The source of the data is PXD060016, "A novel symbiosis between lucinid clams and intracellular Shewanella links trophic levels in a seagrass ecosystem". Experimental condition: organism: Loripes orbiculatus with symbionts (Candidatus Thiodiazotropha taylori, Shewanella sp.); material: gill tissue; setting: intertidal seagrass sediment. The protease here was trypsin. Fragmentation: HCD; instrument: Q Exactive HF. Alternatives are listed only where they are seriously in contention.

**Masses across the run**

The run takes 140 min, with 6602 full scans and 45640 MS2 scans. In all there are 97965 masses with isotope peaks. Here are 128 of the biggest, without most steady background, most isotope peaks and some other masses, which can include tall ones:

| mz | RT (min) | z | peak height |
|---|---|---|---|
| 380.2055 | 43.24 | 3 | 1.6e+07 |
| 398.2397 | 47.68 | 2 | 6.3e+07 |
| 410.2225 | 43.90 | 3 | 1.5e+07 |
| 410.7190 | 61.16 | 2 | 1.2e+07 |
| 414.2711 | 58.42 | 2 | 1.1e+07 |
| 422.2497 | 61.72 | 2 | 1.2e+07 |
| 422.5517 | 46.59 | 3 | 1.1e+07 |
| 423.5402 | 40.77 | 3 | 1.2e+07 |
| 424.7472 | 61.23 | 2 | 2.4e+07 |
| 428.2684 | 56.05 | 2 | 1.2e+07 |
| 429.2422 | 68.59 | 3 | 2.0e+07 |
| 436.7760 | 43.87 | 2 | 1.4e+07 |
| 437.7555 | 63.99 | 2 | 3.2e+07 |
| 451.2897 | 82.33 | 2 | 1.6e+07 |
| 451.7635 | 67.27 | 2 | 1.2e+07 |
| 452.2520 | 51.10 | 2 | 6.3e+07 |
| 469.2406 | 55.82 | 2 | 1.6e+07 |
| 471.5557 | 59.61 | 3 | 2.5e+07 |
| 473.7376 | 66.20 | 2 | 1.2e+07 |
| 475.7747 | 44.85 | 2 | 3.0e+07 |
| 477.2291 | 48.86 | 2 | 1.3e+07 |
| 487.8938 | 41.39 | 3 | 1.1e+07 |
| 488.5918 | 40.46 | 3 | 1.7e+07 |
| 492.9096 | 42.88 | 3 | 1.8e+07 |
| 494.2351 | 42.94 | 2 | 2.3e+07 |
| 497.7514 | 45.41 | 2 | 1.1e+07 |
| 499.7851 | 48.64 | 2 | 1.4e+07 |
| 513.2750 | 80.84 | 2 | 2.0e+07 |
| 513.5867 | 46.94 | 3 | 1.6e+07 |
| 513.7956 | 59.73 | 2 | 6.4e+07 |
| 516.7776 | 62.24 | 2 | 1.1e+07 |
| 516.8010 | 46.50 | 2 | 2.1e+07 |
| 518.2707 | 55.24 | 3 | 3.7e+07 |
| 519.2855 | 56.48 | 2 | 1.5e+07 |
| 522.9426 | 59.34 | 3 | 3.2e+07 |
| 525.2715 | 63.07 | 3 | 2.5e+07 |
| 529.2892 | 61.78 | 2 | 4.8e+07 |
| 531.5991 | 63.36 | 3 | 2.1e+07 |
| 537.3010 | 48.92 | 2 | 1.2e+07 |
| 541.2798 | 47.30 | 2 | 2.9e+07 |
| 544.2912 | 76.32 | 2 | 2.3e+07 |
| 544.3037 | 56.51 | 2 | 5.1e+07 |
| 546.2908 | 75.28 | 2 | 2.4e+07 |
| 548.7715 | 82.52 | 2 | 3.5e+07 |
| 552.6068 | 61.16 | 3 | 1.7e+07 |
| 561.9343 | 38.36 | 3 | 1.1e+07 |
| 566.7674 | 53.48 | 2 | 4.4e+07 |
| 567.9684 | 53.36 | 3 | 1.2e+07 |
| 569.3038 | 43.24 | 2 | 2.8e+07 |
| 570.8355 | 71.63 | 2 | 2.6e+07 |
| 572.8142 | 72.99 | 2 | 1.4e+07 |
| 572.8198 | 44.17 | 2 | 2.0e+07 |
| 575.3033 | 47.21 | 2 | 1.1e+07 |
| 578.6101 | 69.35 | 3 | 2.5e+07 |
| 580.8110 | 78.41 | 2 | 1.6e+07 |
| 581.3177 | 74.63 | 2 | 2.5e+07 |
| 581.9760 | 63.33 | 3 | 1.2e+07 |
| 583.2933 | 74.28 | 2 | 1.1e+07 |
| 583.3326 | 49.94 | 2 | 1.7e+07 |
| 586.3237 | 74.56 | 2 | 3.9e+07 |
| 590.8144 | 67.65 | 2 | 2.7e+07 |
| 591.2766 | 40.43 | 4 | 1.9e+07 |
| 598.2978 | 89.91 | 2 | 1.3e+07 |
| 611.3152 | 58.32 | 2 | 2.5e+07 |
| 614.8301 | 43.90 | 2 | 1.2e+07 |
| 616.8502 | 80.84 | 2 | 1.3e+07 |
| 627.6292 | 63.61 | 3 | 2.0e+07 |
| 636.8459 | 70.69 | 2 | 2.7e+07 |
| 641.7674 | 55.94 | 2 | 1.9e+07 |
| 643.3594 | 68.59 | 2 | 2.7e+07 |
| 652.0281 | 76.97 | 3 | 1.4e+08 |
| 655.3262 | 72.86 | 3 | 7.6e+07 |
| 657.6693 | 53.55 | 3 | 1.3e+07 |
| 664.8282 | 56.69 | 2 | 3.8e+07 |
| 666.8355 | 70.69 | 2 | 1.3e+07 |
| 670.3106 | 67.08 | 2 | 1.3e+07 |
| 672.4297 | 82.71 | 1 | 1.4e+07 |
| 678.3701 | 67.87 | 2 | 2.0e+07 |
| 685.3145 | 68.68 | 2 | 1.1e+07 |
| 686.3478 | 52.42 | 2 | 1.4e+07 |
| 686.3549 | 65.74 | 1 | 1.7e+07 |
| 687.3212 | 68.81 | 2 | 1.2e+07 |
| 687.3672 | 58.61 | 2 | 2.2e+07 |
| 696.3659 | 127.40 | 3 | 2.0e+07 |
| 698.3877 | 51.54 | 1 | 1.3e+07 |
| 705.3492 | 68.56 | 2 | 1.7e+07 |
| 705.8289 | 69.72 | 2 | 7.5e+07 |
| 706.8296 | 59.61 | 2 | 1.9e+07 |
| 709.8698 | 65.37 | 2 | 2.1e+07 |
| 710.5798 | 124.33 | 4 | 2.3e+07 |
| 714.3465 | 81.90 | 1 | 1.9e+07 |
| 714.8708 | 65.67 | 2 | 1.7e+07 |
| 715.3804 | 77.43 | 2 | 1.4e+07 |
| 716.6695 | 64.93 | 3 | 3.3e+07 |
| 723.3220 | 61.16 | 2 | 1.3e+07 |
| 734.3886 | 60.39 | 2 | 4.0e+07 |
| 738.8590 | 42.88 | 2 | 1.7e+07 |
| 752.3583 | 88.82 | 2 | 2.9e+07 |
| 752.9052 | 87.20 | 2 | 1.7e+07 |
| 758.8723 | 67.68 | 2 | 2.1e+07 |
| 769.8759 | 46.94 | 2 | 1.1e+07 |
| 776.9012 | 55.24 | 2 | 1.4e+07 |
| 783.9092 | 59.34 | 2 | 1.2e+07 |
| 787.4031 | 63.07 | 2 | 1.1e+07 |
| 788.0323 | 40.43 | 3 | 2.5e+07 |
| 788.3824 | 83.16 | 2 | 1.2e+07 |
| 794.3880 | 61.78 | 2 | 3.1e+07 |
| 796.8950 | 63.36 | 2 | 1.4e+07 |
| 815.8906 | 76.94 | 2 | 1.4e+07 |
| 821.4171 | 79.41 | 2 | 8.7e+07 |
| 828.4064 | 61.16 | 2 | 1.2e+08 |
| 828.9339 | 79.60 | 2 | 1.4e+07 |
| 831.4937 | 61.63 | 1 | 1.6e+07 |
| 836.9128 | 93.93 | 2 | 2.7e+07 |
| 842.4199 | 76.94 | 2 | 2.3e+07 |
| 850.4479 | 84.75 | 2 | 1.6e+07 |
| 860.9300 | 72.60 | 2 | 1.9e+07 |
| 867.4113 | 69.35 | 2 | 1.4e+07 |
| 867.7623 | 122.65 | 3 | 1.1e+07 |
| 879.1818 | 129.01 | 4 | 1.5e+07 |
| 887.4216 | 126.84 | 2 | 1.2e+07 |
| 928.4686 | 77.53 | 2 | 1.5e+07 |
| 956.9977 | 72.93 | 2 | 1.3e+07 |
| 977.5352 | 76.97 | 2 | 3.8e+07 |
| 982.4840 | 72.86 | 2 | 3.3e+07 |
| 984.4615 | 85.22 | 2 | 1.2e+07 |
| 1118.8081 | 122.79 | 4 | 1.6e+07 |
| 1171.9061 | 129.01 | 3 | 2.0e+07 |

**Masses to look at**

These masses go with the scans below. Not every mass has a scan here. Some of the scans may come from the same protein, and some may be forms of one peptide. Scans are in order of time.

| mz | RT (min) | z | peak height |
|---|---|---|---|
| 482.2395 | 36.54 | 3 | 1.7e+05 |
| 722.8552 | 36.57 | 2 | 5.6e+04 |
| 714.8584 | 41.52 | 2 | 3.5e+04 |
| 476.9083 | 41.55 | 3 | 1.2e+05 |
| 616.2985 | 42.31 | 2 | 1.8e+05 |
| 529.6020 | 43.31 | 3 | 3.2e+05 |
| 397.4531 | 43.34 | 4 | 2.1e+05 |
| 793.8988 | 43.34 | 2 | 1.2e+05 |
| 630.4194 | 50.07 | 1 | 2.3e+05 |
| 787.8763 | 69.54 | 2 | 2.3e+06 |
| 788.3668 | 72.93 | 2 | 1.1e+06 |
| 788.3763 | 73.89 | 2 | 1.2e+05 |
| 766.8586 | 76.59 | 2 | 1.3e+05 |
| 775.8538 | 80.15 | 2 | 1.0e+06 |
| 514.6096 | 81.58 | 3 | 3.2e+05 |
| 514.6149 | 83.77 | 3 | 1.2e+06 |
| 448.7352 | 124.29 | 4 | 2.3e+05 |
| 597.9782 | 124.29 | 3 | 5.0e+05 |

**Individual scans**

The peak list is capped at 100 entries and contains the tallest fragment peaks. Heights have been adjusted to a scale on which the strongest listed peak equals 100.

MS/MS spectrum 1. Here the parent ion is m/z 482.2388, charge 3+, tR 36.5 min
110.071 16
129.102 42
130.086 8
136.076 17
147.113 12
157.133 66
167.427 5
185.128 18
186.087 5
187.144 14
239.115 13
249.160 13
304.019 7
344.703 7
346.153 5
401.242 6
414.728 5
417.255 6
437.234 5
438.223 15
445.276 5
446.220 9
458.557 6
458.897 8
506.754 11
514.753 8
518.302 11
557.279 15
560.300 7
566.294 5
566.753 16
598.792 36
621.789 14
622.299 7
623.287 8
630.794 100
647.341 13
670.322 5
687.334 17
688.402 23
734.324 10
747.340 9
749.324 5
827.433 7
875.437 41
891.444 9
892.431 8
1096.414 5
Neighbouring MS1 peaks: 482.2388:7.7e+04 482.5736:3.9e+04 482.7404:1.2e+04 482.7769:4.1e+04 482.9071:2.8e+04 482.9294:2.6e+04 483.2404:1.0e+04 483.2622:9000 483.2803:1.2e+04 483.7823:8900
Candidates, best first:
- ALM[+15.9949]THPMETGGRK (0.99)
Source protein: Thiosulfate oxidation carrier complex protein SoxZ (soxZ, A0A9E4U2B4, Candidatus Thiodiazotropha)
Fragment ions: 630.794 -> y11^2 | 157.133 -> a2 | 129.102 -> y1-18 | 875.437 -> y8 | 598.792 -> y11-64^2 | 185.128 -> b2 | 687.334 -> y12^2 | 110.071 -> imm(H) | 438.223 -> y8^2 | 557.279 -> y10^2 | 621.789 -> y11-18^2 | 647.341 -> y6 | 239.115 -> internal TH | 147.113 -> y1 | 506.754 -> y9^2 | 518.302 -> y5 | 130.086 -> y1-17 | 458.557 -> y12^3 | 417.255 -> y4

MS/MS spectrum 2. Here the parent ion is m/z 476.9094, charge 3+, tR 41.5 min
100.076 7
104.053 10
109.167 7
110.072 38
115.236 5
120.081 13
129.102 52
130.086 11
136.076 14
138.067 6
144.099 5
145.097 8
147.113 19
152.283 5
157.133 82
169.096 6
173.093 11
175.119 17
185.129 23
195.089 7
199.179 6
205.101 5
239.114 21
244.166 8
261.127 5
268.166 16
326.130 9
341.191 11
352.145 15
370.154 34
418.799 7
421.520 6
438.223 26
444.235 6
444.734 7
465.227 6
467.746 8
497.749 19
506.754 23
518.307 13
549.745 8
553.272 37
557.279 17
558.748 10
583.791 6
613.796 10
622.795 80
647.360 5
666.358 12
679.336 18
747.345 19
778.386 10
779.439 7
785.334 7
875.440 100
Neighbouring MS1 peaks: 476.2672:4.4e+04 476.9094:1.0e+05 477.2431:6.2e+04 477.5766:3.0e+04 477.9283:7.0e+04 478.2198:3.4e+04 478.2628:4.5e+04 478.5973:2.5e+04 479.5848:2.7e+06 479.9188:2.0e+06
Relative to scan 1, the neutral mass is about 15.99 Da lighter. Shared peaks include scan 1's b2, y1, y5, y8, y8^2, y9^2 and y10^2. Shifted by that mass, divided by the ion's charge: that scan's y11^2 to 622.795, y12^2 to 679.336.
Candidates, best first:
- ALMTHPMETGGRK (0.99)
Source protein: Thiosulfate oxidation carrier complex protein SoxZ (soxZ, A0A9E4U2B4, Candidatus Thiodiazotropha)
Fragment ions: 875.440 -> y8 | 157.133 -> a2 | 622.795 -> y11^2 | 129.102 -> y1-18 | 110.072 -> imm(H) | 370.154 -> internal MTH | 438.223 -> y8^2 | 185.129 -> b2 | 506.754 -> y9^2 | 239.114 -> internal TH | 497.749 -> y9-18^2 | 147.113 -> y1 | 679.336 -> y12^2 | 557.279 -> y10^2 | 352.145 -> internal MTH-18 | 518.307 -> y5 | 130.086 -> y1-17 | 613.796 -> y11-18^2 | 778.386 -> y7 | 104.053 -> imm(M)

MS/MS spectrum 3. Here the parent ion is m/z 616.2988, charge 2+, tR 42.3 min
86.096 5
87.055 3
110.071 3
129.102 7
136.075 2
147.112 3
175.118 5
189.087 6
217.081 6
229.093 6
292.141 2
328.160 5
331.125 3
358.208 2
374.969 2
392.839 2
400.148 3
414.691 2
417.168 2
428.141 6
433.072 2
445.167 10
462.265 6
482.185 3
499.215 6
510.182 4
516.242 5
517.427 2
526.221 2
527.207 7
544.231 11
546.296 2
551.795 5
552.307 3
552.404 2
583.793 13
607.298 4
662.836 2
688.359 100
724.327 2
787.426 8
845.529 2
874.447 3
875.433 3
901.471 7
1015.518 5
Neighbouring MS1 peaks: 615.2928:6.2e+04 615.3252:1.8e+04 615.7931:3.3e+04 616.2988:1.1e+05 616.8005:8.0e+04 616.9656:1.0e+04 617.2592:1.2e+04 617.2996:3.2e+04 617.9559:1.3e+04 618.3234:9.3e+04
Candidates, best first:
- SENNVPESVTR (0.99)
Fragment ions: 688.359 -> y6 | 544.231 -> b5 | 445.167 -> b4 | 787.426 -> y7 | 901.471 -> y8 | 527.207 -> b5-17 | 217.081 -> b2 | 229.093 -> internal NN | 428.141 -> b4-17 | 189.087 -> a2 | 462.265 -> y4 | 1015.518 -> y9 | 516.242 -> a5 | 175.118 -> y1 | 328.160 -> internal NNV | 607.298 -> p-18^2 | 87.055 -> imm(N) | 331.125 -> b3 | 526.221 -> b5-18 | 417.168 -> a4 | 358.208 -> y3-17

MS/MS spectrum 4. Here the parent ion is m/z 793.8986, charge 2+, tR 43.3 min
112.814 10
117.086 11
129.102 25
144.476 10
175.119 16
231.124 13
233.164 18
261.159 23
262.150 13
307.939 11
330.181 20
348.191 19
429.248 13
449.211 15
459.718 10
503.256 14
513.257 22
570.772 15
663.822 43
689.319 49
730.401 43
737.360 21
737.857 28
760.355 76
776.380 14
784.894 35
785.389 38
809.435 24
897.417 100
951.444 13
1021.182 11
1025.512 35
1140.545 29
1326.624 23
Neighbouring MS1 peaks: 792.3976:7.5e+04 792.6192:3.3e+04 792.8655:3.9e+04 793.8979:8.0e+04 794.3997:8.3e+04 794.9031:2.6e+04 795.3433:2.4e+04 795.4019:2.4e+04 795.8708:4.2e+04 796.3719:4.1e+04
Candidates, best first:
- IFSVDKHAGEEAQR (0.99)
Source protein: S1 RNA-binding domain-containing protein (JAZ07_11485, A0A9E4N3M8, Candidatus Thiodiazotropha)
Fragment ions: 897.417 -> y8 | 760.355 -> y7 | 689.319 -> y6 | 663.822 -> y12^2 | 785.389 -> p-17^2 | 784.894 -> p-18^2 | 1025.512 -> y9 | 1140.545 -> y10 | 737.857 -> y13^2 13C | 809.435 -> b7-18 | 261.159 -> b2 | 1326.624 -> y12 | 513.257 -> y9^2 | 737.360 -> y13^2 | 330.181 -> b3-18 | 348.191 -> b3 | 233.164 -> a2 | 175.119 -> y1 | 449.211 -> y8^2 | 570.772 -> y10^2 | 503.256 -> y4 | 429.248 -> b4-18

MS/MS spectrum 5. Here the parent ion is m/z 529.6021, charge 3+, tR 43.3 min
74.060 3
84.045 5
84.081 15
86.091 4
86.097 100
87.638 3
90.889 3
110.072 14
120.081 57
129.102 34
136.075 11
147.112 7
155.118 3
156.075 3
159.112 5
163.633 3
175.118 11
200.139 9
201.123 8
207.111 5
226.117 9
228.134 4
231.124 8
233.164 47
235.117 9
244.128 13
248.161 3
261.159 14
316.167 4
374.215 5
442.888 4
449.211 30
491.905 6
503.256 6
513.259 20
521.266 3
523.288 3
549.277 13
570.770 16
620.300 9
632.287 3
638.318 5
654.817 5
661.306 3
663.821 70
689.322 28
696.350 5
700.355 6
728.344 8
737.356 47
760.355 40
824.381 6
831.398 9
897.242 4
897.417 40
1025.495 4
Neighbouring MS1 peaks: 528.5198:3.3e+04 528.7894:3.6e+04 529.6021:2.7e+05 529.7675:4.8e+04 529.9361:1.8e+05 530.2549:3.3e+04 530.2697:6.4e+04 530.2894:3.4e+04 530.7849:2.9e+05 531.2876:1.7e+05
Same neutral mass as scan 4, at another charge and at about the same time. The peaks in common include that scan's y6, y7, y8, y8^2, y9^2, y10^2, y12^2 and y13^2.
Candidates, best first:
- IFSVDKHAGEEAQR (0.99)
Source protein: S1 RNA-binding domain-containing protein (JAZ07_11485, A0A9E4N3M8, Candidatus Thiodiazotropha)
Fragment ions: 86.097 -> imm(L/I) | 663.821 -> y12^2 | 120.081 -> imm(F) | 737.356 -> y13^2 | 233.164 -> a2 | 897.417 -> y8 | 760.355 -> y7 | 449.211 -> y8^2 | 689.322 -> y6 | 513.259 -> y9^2 | 570.770 -> y10^2 | 84.081 -> imm(K-17) | 261.159 -> b2 | 110.072 -> imm(H) | 244.128 -> internal DK | 175.118 -> y1 | 620.300 -> y11^2 | 728.344 -> y13-18^2 | 503.256 -> y4 | 491.905 -> y13^3 | 374.215 -> y3 | 654.817 -> y12-18^2 | 84.045 -> imm(E-18)

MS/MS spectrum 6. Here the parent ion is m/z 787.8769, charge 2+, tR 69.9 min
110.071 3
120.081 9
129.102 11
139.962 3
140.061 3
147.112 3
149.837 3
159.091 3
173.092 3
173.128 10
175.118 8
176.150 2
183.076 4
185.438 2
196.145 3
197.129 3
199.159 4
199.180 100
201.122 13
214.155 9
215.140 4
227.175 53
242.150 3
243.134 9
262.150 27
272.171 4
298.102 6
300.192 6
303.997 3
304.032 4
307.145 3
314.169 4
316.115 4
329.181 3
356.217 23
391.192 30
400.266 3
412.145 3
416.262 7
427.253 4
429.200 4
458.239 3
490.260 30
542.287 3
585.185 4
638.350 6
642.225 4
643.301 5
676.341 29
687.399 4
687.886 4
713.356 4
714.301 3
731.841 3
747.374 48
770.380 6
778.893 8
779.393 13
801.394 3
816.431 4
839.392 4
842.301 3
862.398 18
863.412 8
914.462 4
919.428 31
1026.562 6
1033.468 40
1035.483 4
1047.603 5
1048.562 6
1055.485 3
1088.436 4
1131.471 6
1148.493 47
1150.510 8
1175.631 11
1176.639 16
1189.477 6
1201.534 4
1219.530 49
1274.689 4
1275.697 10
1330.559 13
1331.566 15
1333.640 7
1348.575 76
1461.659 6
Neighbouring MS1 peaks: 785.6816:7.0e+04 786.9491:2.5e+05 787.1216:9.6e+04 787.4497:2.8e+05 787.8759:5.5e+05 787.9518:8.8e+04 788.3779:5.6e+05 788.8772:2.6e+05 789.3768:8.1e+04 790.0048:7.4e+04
Candidates, best first:
- IIEADNGDAWVESR (0.99)
Fragment ions: 199.180 -> a2 | 1348.575 -> y12 | 227.175 -> b2 | 1219.530 -> y11 | 747.374 -> y6 | 1148.493 -> y10 | 1033.468 -> y9 | 919.428 -> y8 | 490.260 -> y4 | 391.192 -> y3 | 676.341 -> y5 | 262.150 -> y2 | 356.217 -> b3 | 862.398 -> y7 | 1331.566 -> y12-18 13C | 1330.559 -> y12-18 | 243.134 -> internal IE | 175.118 -> y1 | 1131.471 -> y10-17 | 298.102 -> internal EAD-18 | 1461.659 -> y13 | 215.140 -> internal IE-28 | 316.115 -> internal EAD | 429.200 -> internal IEAD | 314.169 -> internal IEA | 427.253 -> b4 | 159.091 -> imm(W)

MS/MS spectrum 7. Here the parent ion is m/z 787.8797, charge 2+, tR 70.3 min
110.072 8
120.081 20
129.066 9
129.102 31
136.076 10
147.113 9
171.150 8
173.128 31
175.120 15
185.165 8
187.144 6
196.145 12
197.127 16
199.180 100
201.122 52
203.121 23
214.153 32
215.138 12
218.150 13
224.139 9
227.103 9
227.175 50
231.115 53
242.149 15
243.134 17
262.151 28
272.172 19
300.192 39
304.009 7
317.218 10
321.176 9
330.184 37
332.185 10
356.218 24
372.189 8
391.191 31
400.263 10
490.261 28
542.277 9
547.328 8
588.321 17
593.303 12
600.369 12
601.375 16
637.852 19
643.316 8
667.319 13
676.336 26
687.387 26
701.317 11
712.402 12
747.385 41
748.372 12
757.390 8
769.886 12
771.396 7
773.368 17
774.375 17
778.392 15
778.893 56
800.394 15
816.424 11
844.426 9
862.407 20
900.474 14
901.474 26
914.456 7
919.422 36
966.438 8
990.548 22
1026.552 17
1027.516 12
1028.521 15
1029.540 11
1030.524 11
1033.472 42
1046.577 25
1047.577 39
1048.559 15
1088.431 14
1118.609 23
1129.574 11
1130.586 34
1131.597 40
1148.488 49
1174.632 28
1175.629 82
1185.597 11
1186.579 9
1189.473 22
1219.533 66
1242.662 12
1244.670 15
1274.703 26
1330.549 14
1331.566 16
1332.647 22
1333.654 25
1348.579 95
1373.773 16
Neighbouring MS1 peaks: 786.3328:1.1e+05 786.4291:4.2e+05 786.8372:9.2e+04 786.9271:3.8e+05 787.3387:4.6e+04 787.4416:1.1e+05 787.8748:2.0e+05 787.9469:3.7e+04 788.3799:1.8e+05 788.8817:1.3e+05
The same precursor as scan 6 and at about the same time. Shared peaks include scan 6's y5, y6, y7, y8, y9, y10, y11 and y12.
Candidates, best first:
- IIEADNGDAWVESR (0.99)
Fragment ions: 199.180 -> a2 | 1348.579 -> y12 | 1219.533 -> y11 | 227.175 -> b2 | 1148.488 -> y10 | 1033.472 -> y9 | 747.385 -> y6 | 919.422 -> y8 | 391.191 -> y3 | 490.261 -> y4 | 262.151 -> y2 | 676.336 -> y5 | 356.218 -> b3 | 862.407 -> y7 | 1331.566 -> y12-17 | 175.120 -> y1 | 1330.549 -> y12-18 | 542.277 -> b5

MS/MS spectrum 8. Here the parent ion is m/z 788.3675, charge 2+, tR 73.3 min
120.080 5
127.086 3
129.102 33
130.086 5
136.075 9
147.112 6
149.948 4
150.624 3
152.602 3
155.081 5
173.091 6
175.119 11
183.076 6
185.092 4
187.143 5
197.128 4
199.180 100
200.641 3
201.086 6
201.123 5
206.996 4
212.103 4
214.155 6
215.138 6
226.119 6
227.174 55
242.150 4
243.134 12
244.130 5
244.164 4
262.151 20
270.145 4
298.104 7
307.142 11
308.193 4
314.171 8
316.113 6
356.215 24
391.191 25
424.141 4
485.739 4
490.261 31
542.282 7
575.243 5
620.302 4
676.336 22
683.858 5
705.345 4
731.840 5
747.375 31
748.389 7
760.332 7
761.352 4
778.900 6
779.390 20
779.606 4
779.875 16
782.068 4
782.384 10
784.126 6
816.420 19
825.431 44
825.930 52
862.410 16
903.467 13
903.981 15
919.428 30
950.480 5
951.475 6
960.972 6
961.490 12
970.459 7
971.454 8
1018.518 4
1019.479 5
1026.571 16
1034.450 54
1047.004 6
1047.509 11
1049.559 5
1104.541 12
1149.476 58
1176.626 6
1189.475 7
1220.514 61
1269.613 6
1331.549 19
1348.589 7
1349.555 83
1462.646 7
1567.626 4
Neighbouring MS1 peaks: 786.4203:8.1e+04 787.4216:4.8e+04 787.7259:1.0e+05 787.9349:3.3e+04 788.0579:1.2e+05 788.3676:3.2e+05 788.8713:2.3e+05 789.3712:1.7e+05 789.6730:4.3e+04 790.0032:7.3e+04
Against scan 7, this peptide measures about 0.98 Da heavier. Recurring here: that scan's y1, y2, y3, y4, y5, y6, y7 and y8. Moved by the same mass: that scan's y9 to 1034.450, y10 to 1149.476, y11 to 1220.514, y12 to 1349.555.
Candidates, best first:
- IIEADN[+0.9840]GDAWVESR (0.99)
Fragment ions: 199.180 -> a2 | 1349.555 -> y12 | 1220.514 -> y11 | 1149.476 -> y10 | 227.174 -> b2 | 1034.450 -> y9 | 747.375 -> y6 | 490.261 -> y4 | 919.428 -> y8 | 391.191 -> y3 | 356.215 -> b3 | 676.336 -> y5 | 262.151 -> y2 | 1331.549 -> y12-18 | 862.410 -> y7 | 243.134 -> internal IE | 175.119 -> y1 | 314.171 -> internal IEA | 542.282 -> b5 | 298.104 -> internal EAD-18 | 1462.646 -> y13 | 215.138 -> internal IE-28 | 173.091 -> internal EA-28 | 183.076 -> internal EA-18 | 316.113 -> internal EAD | 201.086 -> internal EA | 575.243 -> y10^2

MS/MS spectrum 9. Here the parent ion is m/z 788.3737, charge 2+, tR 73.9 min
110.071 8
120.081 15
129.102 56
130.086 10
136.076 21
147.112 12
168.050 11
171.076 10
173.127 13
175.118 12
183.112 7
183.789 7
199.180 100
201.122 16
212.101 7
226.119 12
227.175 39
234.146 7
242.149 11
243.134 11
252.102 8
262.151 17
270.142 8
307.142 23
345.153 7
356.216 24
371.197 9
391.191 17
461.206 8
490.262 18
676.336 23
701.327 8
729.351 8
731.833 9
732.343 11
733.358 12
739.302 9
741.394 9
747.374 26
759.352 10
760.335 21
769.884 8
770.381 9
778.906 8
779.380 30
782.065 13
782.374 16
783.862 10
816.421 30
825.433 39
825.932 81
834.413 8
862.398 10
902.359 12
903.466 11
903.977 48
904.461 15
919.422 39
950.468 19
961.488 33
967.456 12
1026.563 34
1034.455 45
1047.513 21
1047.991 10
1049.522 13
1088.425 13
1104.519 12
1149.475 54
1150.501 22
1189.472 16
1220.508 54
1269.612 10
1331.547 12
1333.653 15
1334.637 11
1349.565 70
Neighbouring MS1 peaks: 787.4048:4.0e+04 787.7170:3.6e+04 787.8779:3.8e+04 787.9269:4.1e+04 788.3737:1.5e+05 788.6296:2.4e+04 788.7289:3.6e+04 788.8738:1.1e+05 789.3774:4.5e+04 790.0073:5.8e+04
The same precursor as scan 8. Shared peaks include that scan's y5, y6, y7, y8, y9, y10, y11 and y12.
Candidates, best first:
- IIEADN[+0.9840]GDAWVESR (0.99)
Fragment ions: 199.180 -> a2 | 1349.565 -> y12 | 1220.508 -> y11 | 1149.475 -> y10 | 1034.455 -> y9 | 227.175 -> b2 | 919.422 -> y8 | 747.374 -> y6 | 356.216 -> b3 | 676.336 -> y5 | 490.262 -> y4 | 391.191 -> y3 | 262.151 -> y2 | 1331.547 -> y12-18 | 175.118 -> y1 | 862.398 -> y7 | 731.833 -> y13^2

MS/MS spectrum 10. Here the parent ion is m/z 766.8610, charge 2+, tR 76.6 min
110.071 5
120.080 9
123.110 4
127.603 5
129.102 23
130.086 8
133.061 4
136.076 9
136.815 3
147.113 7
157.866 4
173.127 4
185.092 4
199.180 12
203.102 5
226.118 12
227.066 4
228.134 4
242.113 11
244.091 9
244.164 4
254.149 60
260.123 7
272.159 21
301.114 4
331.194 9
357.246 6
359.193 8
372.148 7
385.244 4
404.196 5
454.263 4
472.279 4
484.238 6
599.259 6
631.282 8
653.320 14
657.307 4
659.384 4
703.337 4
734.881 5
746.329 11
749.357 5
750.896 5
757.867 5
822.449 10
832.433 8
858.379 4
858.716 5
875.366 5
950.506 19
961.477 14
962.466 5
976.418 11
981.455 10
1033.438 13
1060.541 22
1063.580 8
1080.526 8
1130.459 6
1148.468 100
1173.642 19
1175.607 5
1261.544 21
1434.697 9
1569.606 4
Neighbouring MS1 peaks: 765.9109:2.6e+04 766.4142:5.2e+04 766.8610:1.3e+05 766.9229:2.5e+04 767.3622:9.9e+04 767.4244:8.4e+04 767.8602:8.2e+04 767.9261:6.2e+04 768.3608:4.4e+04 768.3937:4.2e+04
Candidates, best first:
- GTLIDGTEFDSSYK (0.99)
Fragment ions: 1148.468 -> y10 | 254.149 -> b3-18 | 129.102 -> y1-18 | 272.159 -> b3 | 1261.544 -> y11 | 1033.438 -> y9 | 976.418 -> y8 | 746.329 -> y6 | 120.080 -> imm(F) | 136.076 -> imm(Y) | 631.282 -> y11^2 | 130.086 -> y1-17 | 147.113 -> y1 | 1130.459 -> y10-18 | 357.246 -> a4 | 484.238 -> y4 | 599.259 -> y5 | 875.366 -> y7 | 385.244 -> b4 | 244.164 -> a3

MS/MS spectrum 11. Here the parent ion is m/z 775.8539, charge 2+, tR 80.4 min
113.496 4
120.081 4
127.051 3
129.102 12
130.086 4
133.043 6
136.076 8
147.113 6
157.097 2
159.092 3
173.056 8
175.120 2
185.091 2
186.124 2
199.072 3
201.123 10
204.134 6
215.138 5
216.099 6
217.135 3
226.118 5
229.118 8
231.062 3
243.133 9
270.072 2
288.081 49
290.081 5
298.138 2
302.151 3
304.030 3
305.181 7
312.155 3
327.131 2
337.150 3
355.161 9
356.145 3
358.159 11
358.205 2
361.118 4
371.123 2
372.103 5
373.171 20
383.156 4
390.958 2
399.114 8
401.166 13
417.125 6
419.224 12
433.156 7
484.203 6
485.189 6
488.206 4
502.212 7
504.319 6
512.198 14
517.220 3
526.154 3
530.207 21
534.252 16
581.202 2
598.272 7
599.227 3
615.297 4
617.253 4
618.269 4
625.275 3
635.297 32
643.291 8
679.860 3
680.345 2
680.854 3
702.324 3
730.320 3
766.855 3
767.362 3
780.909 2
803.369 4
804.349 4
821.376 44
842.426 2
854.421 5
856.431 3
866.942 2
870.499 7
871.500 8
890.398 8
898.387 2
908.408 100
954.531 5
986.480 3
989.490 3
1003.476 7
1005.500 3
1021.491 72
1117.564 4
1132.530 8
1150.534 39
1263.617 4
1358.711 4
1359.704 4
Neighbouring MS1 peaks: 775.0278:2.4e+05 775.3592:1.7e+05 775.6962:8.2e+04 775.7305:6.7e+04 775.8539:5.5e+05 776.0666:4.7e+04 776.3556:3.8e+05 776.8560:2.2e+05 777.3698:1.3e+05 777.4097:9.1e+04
Candidates, best first:
- GDDLELSWTDNTGK (0.99)
Source protein: Thiosulfate oxidation carrier complex protein SoxZ (soxZ, A0A9E4U2B4, Candidatus Thiodiazotropha)
Fragment ions: 908.408 -> y8 | 1021.491 -> y9 | 288.081 -> b3 | 821.376 -> y7 | 1150.534 -> y10 | 635.297 -> y6 | 530.207 -> b5 | 373.171 -> a4 | 534.252 -> y5 | 512.198 -> b5-18 | 401.166 -> b4 | 419.224 -> y4 | 129.102 -> y1-18 | 358.159 -> internal DLE | 201.123 -> internal LS | 243.133 -> internal LE | 643.291 -> b6 | 1132.530 -> y10-18 | 890.398 -> y8-18 | 229.118 -> internal DL | 173.056 -> b2 | 305.181 -> y3 | 1003.476 -> y9-18 | 502.212 -> a5 | 204.134 -> y2 | 147.113 -> y1 | 216.099 -> internal NT | 215.138 -> internal LE-28 | 1263.617 -> y11 | 804.349 -> y7-17 | 383.156 -> b4-18 | 130.086 -> y1-17 | 618.269 -> y6-17 | 803.369 -> y7-18 | 615.297 -> a6 | 730.320 -> b7 | 625.275 -> b6-18 | 702.324 -> a7 | 231.062 -> internal DD | 159.092 -> imm(W) | 517.220 -> y5-17 | 898.387 -> b8-18 | 270.072 -> b3-18 | 186.124 -> y2-18

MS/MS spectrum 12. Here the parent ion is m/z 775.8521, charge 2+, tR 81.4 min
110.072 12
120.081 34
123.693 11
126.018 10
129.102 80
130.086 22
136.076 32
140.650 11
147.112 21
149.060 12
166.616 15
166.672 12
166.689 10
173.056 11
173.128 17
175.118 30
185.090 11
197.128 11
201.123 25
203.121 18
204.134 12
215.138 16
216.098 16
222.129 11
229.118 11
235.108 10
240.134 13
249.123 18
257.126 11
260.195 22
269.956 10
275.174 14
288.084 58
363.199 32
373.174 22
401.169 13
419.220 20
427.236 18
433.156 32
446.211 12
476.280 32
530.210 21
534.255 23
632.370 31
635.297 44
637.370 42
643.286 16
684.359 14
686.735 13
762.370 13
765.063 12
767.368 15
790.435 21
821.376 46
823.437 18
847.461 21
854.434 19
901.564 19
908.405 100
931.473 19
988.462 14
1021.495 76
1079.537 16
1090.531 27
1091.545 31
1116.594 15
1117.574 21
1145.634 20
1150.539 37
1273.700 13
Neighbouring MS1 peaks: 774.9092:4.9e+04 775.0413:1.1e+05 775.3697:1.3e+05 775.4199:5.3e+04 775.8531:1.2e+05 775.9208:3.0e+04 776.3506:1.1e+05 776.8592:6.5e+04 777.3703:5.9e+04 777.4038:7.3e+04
The same precursor as scan 11. Recurring here: that scan's y2, y4, y5, y6, y7, y8, y9 and y10.
Candidates, best first:
- GDDLELSWTDNTGK (0.99)
Source protein: Thiosulfate oxidation carrier complex protein SoxZ (soxZ, A0A9E4U2B4, Candidatus Thiodiazotropha)
Fragment ions: 908.405 -> y8 | 129.102 -> y1-18 | 1021.495 -> y9 | 288.084 -> b3 | 821.376 -> y7 | 635.297 -> y6 | 1150.539 -> y10 | 534.255 -> y5 | 130.086 -> y1-17 | 373.174 -> a4 | 147.112 -> y1 | 530.210 -> b5 | 419.220 -> y4 | 643.286 -> b6 | 401.169 -> b4 | 204.134 -> y2 | 173.056 -> b2

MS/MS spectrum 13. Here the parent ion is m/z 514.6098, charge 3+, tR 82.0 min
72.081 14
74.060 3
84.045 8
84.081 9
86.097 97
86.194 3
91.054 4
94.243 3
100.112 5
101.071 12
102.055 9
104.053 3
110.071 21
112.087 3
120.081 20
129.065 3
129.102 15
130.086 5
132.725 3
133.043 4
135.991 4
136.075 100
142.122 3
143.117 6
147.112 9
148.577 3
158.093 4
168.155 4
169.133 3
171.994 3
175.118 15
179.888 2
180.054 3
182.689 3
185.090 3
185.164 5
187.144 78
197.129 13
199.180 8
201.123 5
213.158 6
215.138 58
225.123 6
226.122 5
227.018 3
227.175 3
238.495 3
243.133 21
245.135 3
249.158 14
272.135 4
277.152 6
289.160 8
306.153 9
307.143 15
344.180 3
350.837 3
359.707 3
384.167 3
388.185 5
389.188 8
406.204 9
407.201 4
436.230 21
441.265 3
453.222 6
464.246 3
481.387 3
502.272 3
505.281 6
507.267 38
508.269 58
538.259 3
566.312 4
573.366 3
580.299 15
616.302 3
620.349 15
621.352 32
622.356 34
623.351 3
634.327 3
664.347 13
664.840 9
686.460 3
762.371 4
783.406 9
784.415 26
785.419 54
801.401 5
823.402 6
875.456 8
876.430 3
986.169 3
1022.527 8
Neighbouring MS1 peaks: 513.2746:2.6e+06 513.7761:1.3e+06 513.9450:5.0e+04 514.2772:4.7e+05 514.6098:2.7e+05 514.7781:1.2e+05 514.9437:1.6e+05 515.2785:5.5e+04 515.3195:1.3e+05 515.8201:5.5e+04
Candidates, best first:
- TIPAHFIQEVVC[+57.0215]K (0.99)
Source protein: Thiosulfate oxidation carrier complex protein SoxZ (soxZ, A0A9E4U2B4, Candidatus Thiodiazotropha)
Fragment ions: 86.097 -> imm(L/I) | 187.144 -> a2 | 215.138 -> b2 | 110.071 -> imm(H) | 120.081 -> imm(F) | 129.102 -> y1-18 | 580.299 -> y9^2 | 307.143 -> y2 | 72.081 -> imm(V) | 197.129 -> b2-18 | 664.347 -> y11^2 | 101.071 -> imm(Q) | 84.081 -> imm(K-17) | 102.055 -> imm(E) | 406.204 -> y3 | 147.112 -> y1 | 306.153 -> internal PAH | 84.045 -> imm(E-18) | 875.456 -> y7 | 389.188 -> y3-17 | 1022.527 -> y8 | 453.222 -> internal PAHF | 505.281 -> y4 | 130.086 -> y1-17 | 762.371 -> y6 | 133.043 -> imm(C(cam)) | 502.272 -> b5-18 | 634.327 -> y5 | 74.060 -> y1^2 | 616.302 -> y5-18

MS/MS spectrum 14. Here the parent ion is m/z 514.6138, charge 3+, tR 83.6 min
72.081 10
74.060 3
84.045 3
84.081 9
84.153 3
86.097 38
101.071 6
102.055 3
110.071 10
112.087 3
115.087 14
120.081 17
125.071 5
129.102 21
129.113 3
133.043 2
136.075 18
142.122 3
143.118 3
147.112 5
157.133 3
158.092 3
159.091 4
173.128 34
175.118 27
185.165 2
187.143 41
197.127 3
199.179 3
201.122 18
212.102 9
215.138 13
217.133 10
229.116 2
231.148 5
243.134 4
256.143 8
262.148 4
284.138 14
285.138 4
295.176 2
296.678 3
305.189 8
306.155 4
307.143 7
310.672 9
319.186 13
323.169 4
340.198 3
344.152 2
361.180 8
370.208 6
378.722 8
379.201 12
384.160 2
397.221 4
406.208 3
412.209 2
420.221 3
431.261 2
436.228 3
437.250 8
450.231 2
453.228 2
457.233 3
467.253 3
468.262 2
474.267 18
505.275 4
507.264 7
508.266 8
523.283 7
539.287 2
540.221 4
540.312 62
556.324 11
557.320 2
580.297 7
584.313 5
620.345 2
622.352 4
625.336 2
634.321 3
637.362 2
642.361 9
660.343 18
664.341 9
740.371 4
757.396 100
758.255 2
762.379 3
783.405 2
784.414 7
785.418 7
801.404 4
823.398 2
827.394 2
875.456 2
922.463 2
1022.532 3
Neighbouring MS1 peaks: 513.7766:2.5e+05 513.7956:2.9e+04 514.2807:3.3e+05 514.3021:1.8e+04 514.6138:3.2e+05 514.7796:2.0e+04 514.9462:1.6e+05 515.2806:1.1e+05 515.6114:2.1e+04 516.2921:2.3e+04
The same precursor as scan 13, but 2 min later. Recurring here: that scan's y3, y4, y5, y6, y7, y8, y9^2 and y11^2.
Candidates, best first:
- TIPAHFIQEVVC[+57.0215]K (0.90)
Source protein: Thiosulfate oxidation carrier complex protein SoxZ (soxZ, A0A9E4U2B4, Candidatus Thiodiazotropha)
Fragment ions: 187.143 -> a2 | 86.097 -> imm(L/I) | 129.102 -> y1-18 | 120.081 -> imm(F) | 215.138 -> b2 | 72.081 -> imm(V) | 110.071 -> imm(H) | 84.081 -> imm(K-17) | 664.341 -> y11^2 | 580.297 -> y9^2 | 307.143 -> y2 | 101.071 -> imm(Q) | 147.112 -> y1 | 306.155 -> internal PAH | 505.275 -> y4 | 84.045 -> imm(E-18) | 74.060 -> y1^2 | 1022.532 -> y8 | 197.127 -> b2-18 | 406.208 -> y3 | 634.321 -> y5 | 762.379 -> y6 | 102.055 -> imm(E) | 875.456 -> y7 | 133.043 -> imm(C(cam))

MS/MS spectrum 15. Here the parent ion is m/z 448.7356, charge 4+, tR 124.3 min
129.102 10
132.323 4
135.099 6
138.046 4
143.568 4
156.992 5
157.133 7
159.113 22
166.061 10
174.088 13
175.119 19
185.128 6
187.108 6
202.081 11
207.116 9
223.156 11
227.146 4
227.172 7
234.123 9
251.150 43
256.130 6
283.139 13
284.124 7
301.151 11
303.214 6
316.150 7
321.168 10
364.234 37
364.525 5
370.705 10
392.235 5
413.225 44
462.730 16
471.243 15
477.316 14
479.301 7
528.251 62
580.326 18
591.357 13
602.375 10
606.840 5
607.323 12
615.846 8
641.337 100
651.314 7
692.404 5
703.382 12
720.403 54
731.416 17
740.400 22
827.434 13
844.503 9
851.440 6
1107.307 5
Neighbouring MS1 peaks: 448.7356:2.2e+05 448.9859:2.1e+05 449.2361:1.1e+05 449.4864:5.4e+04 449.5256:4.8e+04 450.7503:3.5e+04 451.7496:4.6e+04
Candidates, best first:
- LHILNEMNSVIDTHR (0.99)
Source protein: S1 RNA-binding domain-containing protein (JAZ07_11485, A0A9E4N3M8, Candidatus Thiodiazotropha)
Fragment ions: 641.337 -> y5 | 528.251 -> y4 | 720.403 -> b6 | 413.225 -> y3 | 251.150 -> b2 | 364.234 -> b3 | 159.113 -> internal SV-28 | 740.400 -> y6 | 175.119 -> y1 | 462.730 -> y8-17^2 | 471.243 -> y8^2 | 477.316 -> b4 | 283.139 -> internal NSV-18 | 827.434 -> y7 | 591.357 -> b5 | 174.088 -> internal NS-28 | 703.382 -> b6-17 | 223.156 -> a2 | 202.081 -> internal NS | 301.151 -> internal NSV | 370.705 -> y6^2 | 321.168 -> y5^2 | 207.116 -> y3^2 | 187.108 -> internal SV | 851.440 -> b7 | 692.404 -> a6

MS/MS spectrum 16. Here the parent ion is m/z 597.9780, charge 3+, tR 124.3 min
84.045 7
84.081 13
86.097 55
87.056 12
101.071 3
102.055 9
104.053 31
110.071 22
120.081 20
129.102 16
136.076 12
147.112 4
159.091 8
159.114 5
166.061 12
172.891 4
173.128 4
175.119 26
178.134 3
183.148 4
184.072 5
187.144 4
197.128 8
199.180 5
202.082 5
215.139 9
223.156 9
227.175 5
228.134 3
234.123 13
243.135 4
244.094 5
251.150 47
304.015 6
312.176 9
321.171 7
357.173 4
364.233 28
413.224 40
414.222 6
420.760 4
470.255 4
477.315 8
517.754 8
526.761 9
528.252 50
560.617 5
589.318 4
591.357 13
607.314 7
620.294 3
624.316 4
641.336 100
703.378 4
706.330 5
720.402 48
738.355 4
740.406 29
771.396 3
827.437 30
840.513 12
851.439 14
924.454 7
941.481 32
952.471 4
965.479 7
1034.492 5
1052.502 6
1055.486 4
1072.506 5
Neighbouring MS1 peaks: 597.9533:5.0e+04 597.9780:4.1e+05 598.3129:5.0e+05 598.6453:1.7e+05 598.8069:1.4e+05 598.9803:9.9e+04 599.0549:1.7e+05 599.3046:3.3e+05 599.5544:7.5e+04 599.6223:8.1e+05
The same neutral mass as scan 15, in a different charge state and at about the same time. Shared peaks include scan 15's b7, y1, y3, y4, y5, y5^2, y6 and y7.
Candidates, best first:
- LHILNEMNSVIDTHR (0.99)
Source protein: S1 RNA-binding domain-containing protein (JAZ07_11485, A0A9E4N3M8, Candidatus Thiodiazotropha)
Fragment ions: 641.336 -> y5 | 86.097 -> imm(L/I) | 528.252 -> y4 | 720.402 -> b6 | 251.150 -> b2 | 413.224 -> y3 | 941.481 -> y8 | 104.053 -> imm(M) | 827.437 -> y7 | 740.406 -> y6 | 364.233 -> b3 | 175.119 -> y1 | 110.071 -> imm(H) | 851.439 -> b7 | 591.357 -> b5 | 87.056 -> imm(N) | 312.176 -> y2 | 102.055 -> imm(E) | 223.156 -> a2 | 526.761 -> b9^2 | 477.315 -> b4 | 517.754 -> b9-18^2 | 321.171 -> y5^2 | 965.479 -> b8 | 84.045 -> imm(E-18) | 924.454 -> y8-17 | 414.222 -> y7^2 | 1052.502 -> b9 | 227.175 -> internal IL | 1034.492 -> b9-18 | 706.330 -> y12-17^2 | 202.082 -> internal NS | 199.180 -> internal IL-28 | 184.072 -> internal NS-18 | 244.094 -> internal NE | 1072.506 -> y9 | 1055.486 -> y9-17 | 357.173 -> internal LNE | 703.378 -> b6-17 | 624.316 -> y5-17 | 228.134 -> internal LN | 771.396 -> y13^2

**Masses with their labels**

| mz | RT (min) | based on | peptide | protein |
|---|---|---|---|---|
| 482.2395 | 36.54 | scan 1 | ALM[+15.9949]THPMETGGRK | soxZ |
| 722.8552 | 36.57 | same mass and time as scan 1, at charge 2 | ALM[+15.9949]THPMETGGRK | soxZ |
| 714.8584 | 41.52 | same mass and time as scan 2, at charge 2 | ALMTHPMETGGRK | soxZ |
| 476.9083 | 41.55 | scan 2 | ALMTHPMETGGRK | soxZ |
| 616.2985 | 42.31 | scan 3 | SENNVPESVTR | - |
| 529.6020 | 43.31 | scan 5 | IFSVDKHAGEEAQR | S1 RNA-binding domain-containing protein (A0A9E4N3M8) |
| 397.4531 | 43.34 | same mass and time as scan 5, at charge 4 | IFSVDKHAGEEAQR | S1 RNA-binding domain-containing protein (A0A9E4N3M8) |
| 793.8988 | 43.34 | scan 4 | IFSVDKHAGEEAQR | S1 RNA-binding domain-containing protein (A0A9E4N3M8) |
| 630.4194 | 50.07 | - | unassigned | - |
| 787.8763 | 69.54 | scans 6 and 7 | IIEADNGDAWVESR | - |
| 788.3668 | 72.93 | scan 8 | IIEADN[+0.9840]GDAWVESR | - |
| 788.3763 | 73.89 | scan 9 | IIEADN[+0.9840]GDAWVESR | - |
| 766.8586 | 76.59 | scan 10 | GTLIDGTEFDSSYK | - |
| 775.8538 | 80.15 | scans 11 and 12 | GDDLELSWTDNTGK | soxZ |
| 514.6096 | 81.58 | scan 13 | TIPAHFIQEVVC[+57.0215]K | soxZ |
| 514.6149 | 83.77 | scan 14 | TIPAHFIQEVVC[+57.0215]K | soxZ |
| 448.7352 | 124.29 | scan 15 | LHILNEMNSVIDTHR | S1 RNA-binding domain-containing protein (A0A9E4N3M8) |
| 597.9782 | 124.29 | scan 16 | LHILNEMNSVIDTHR | S1 RNA-binding domain-containing protein (A0A9E4N3M8) |

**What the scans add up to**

- Scans 1, 2, 11, 12, 13 and 14: 3 peptides of Thiosulfate oxidation carrier complex protein SoxZ (soxZ, A0A9E4U2B4, Candidatus Thiodiazotropha). These scans cover residues 20-32, 39-51 and 82-95 of its 104 residues.
- Scans 4, 5, 15 and 16: 2 peptides of S1 RNA-binding domain-containing protein (JAZ07_11485, A0A9E4N3M8, Candidatus Thiodiazotropha). These scans cover residues 84-98 and 150-163 of its 250 residues.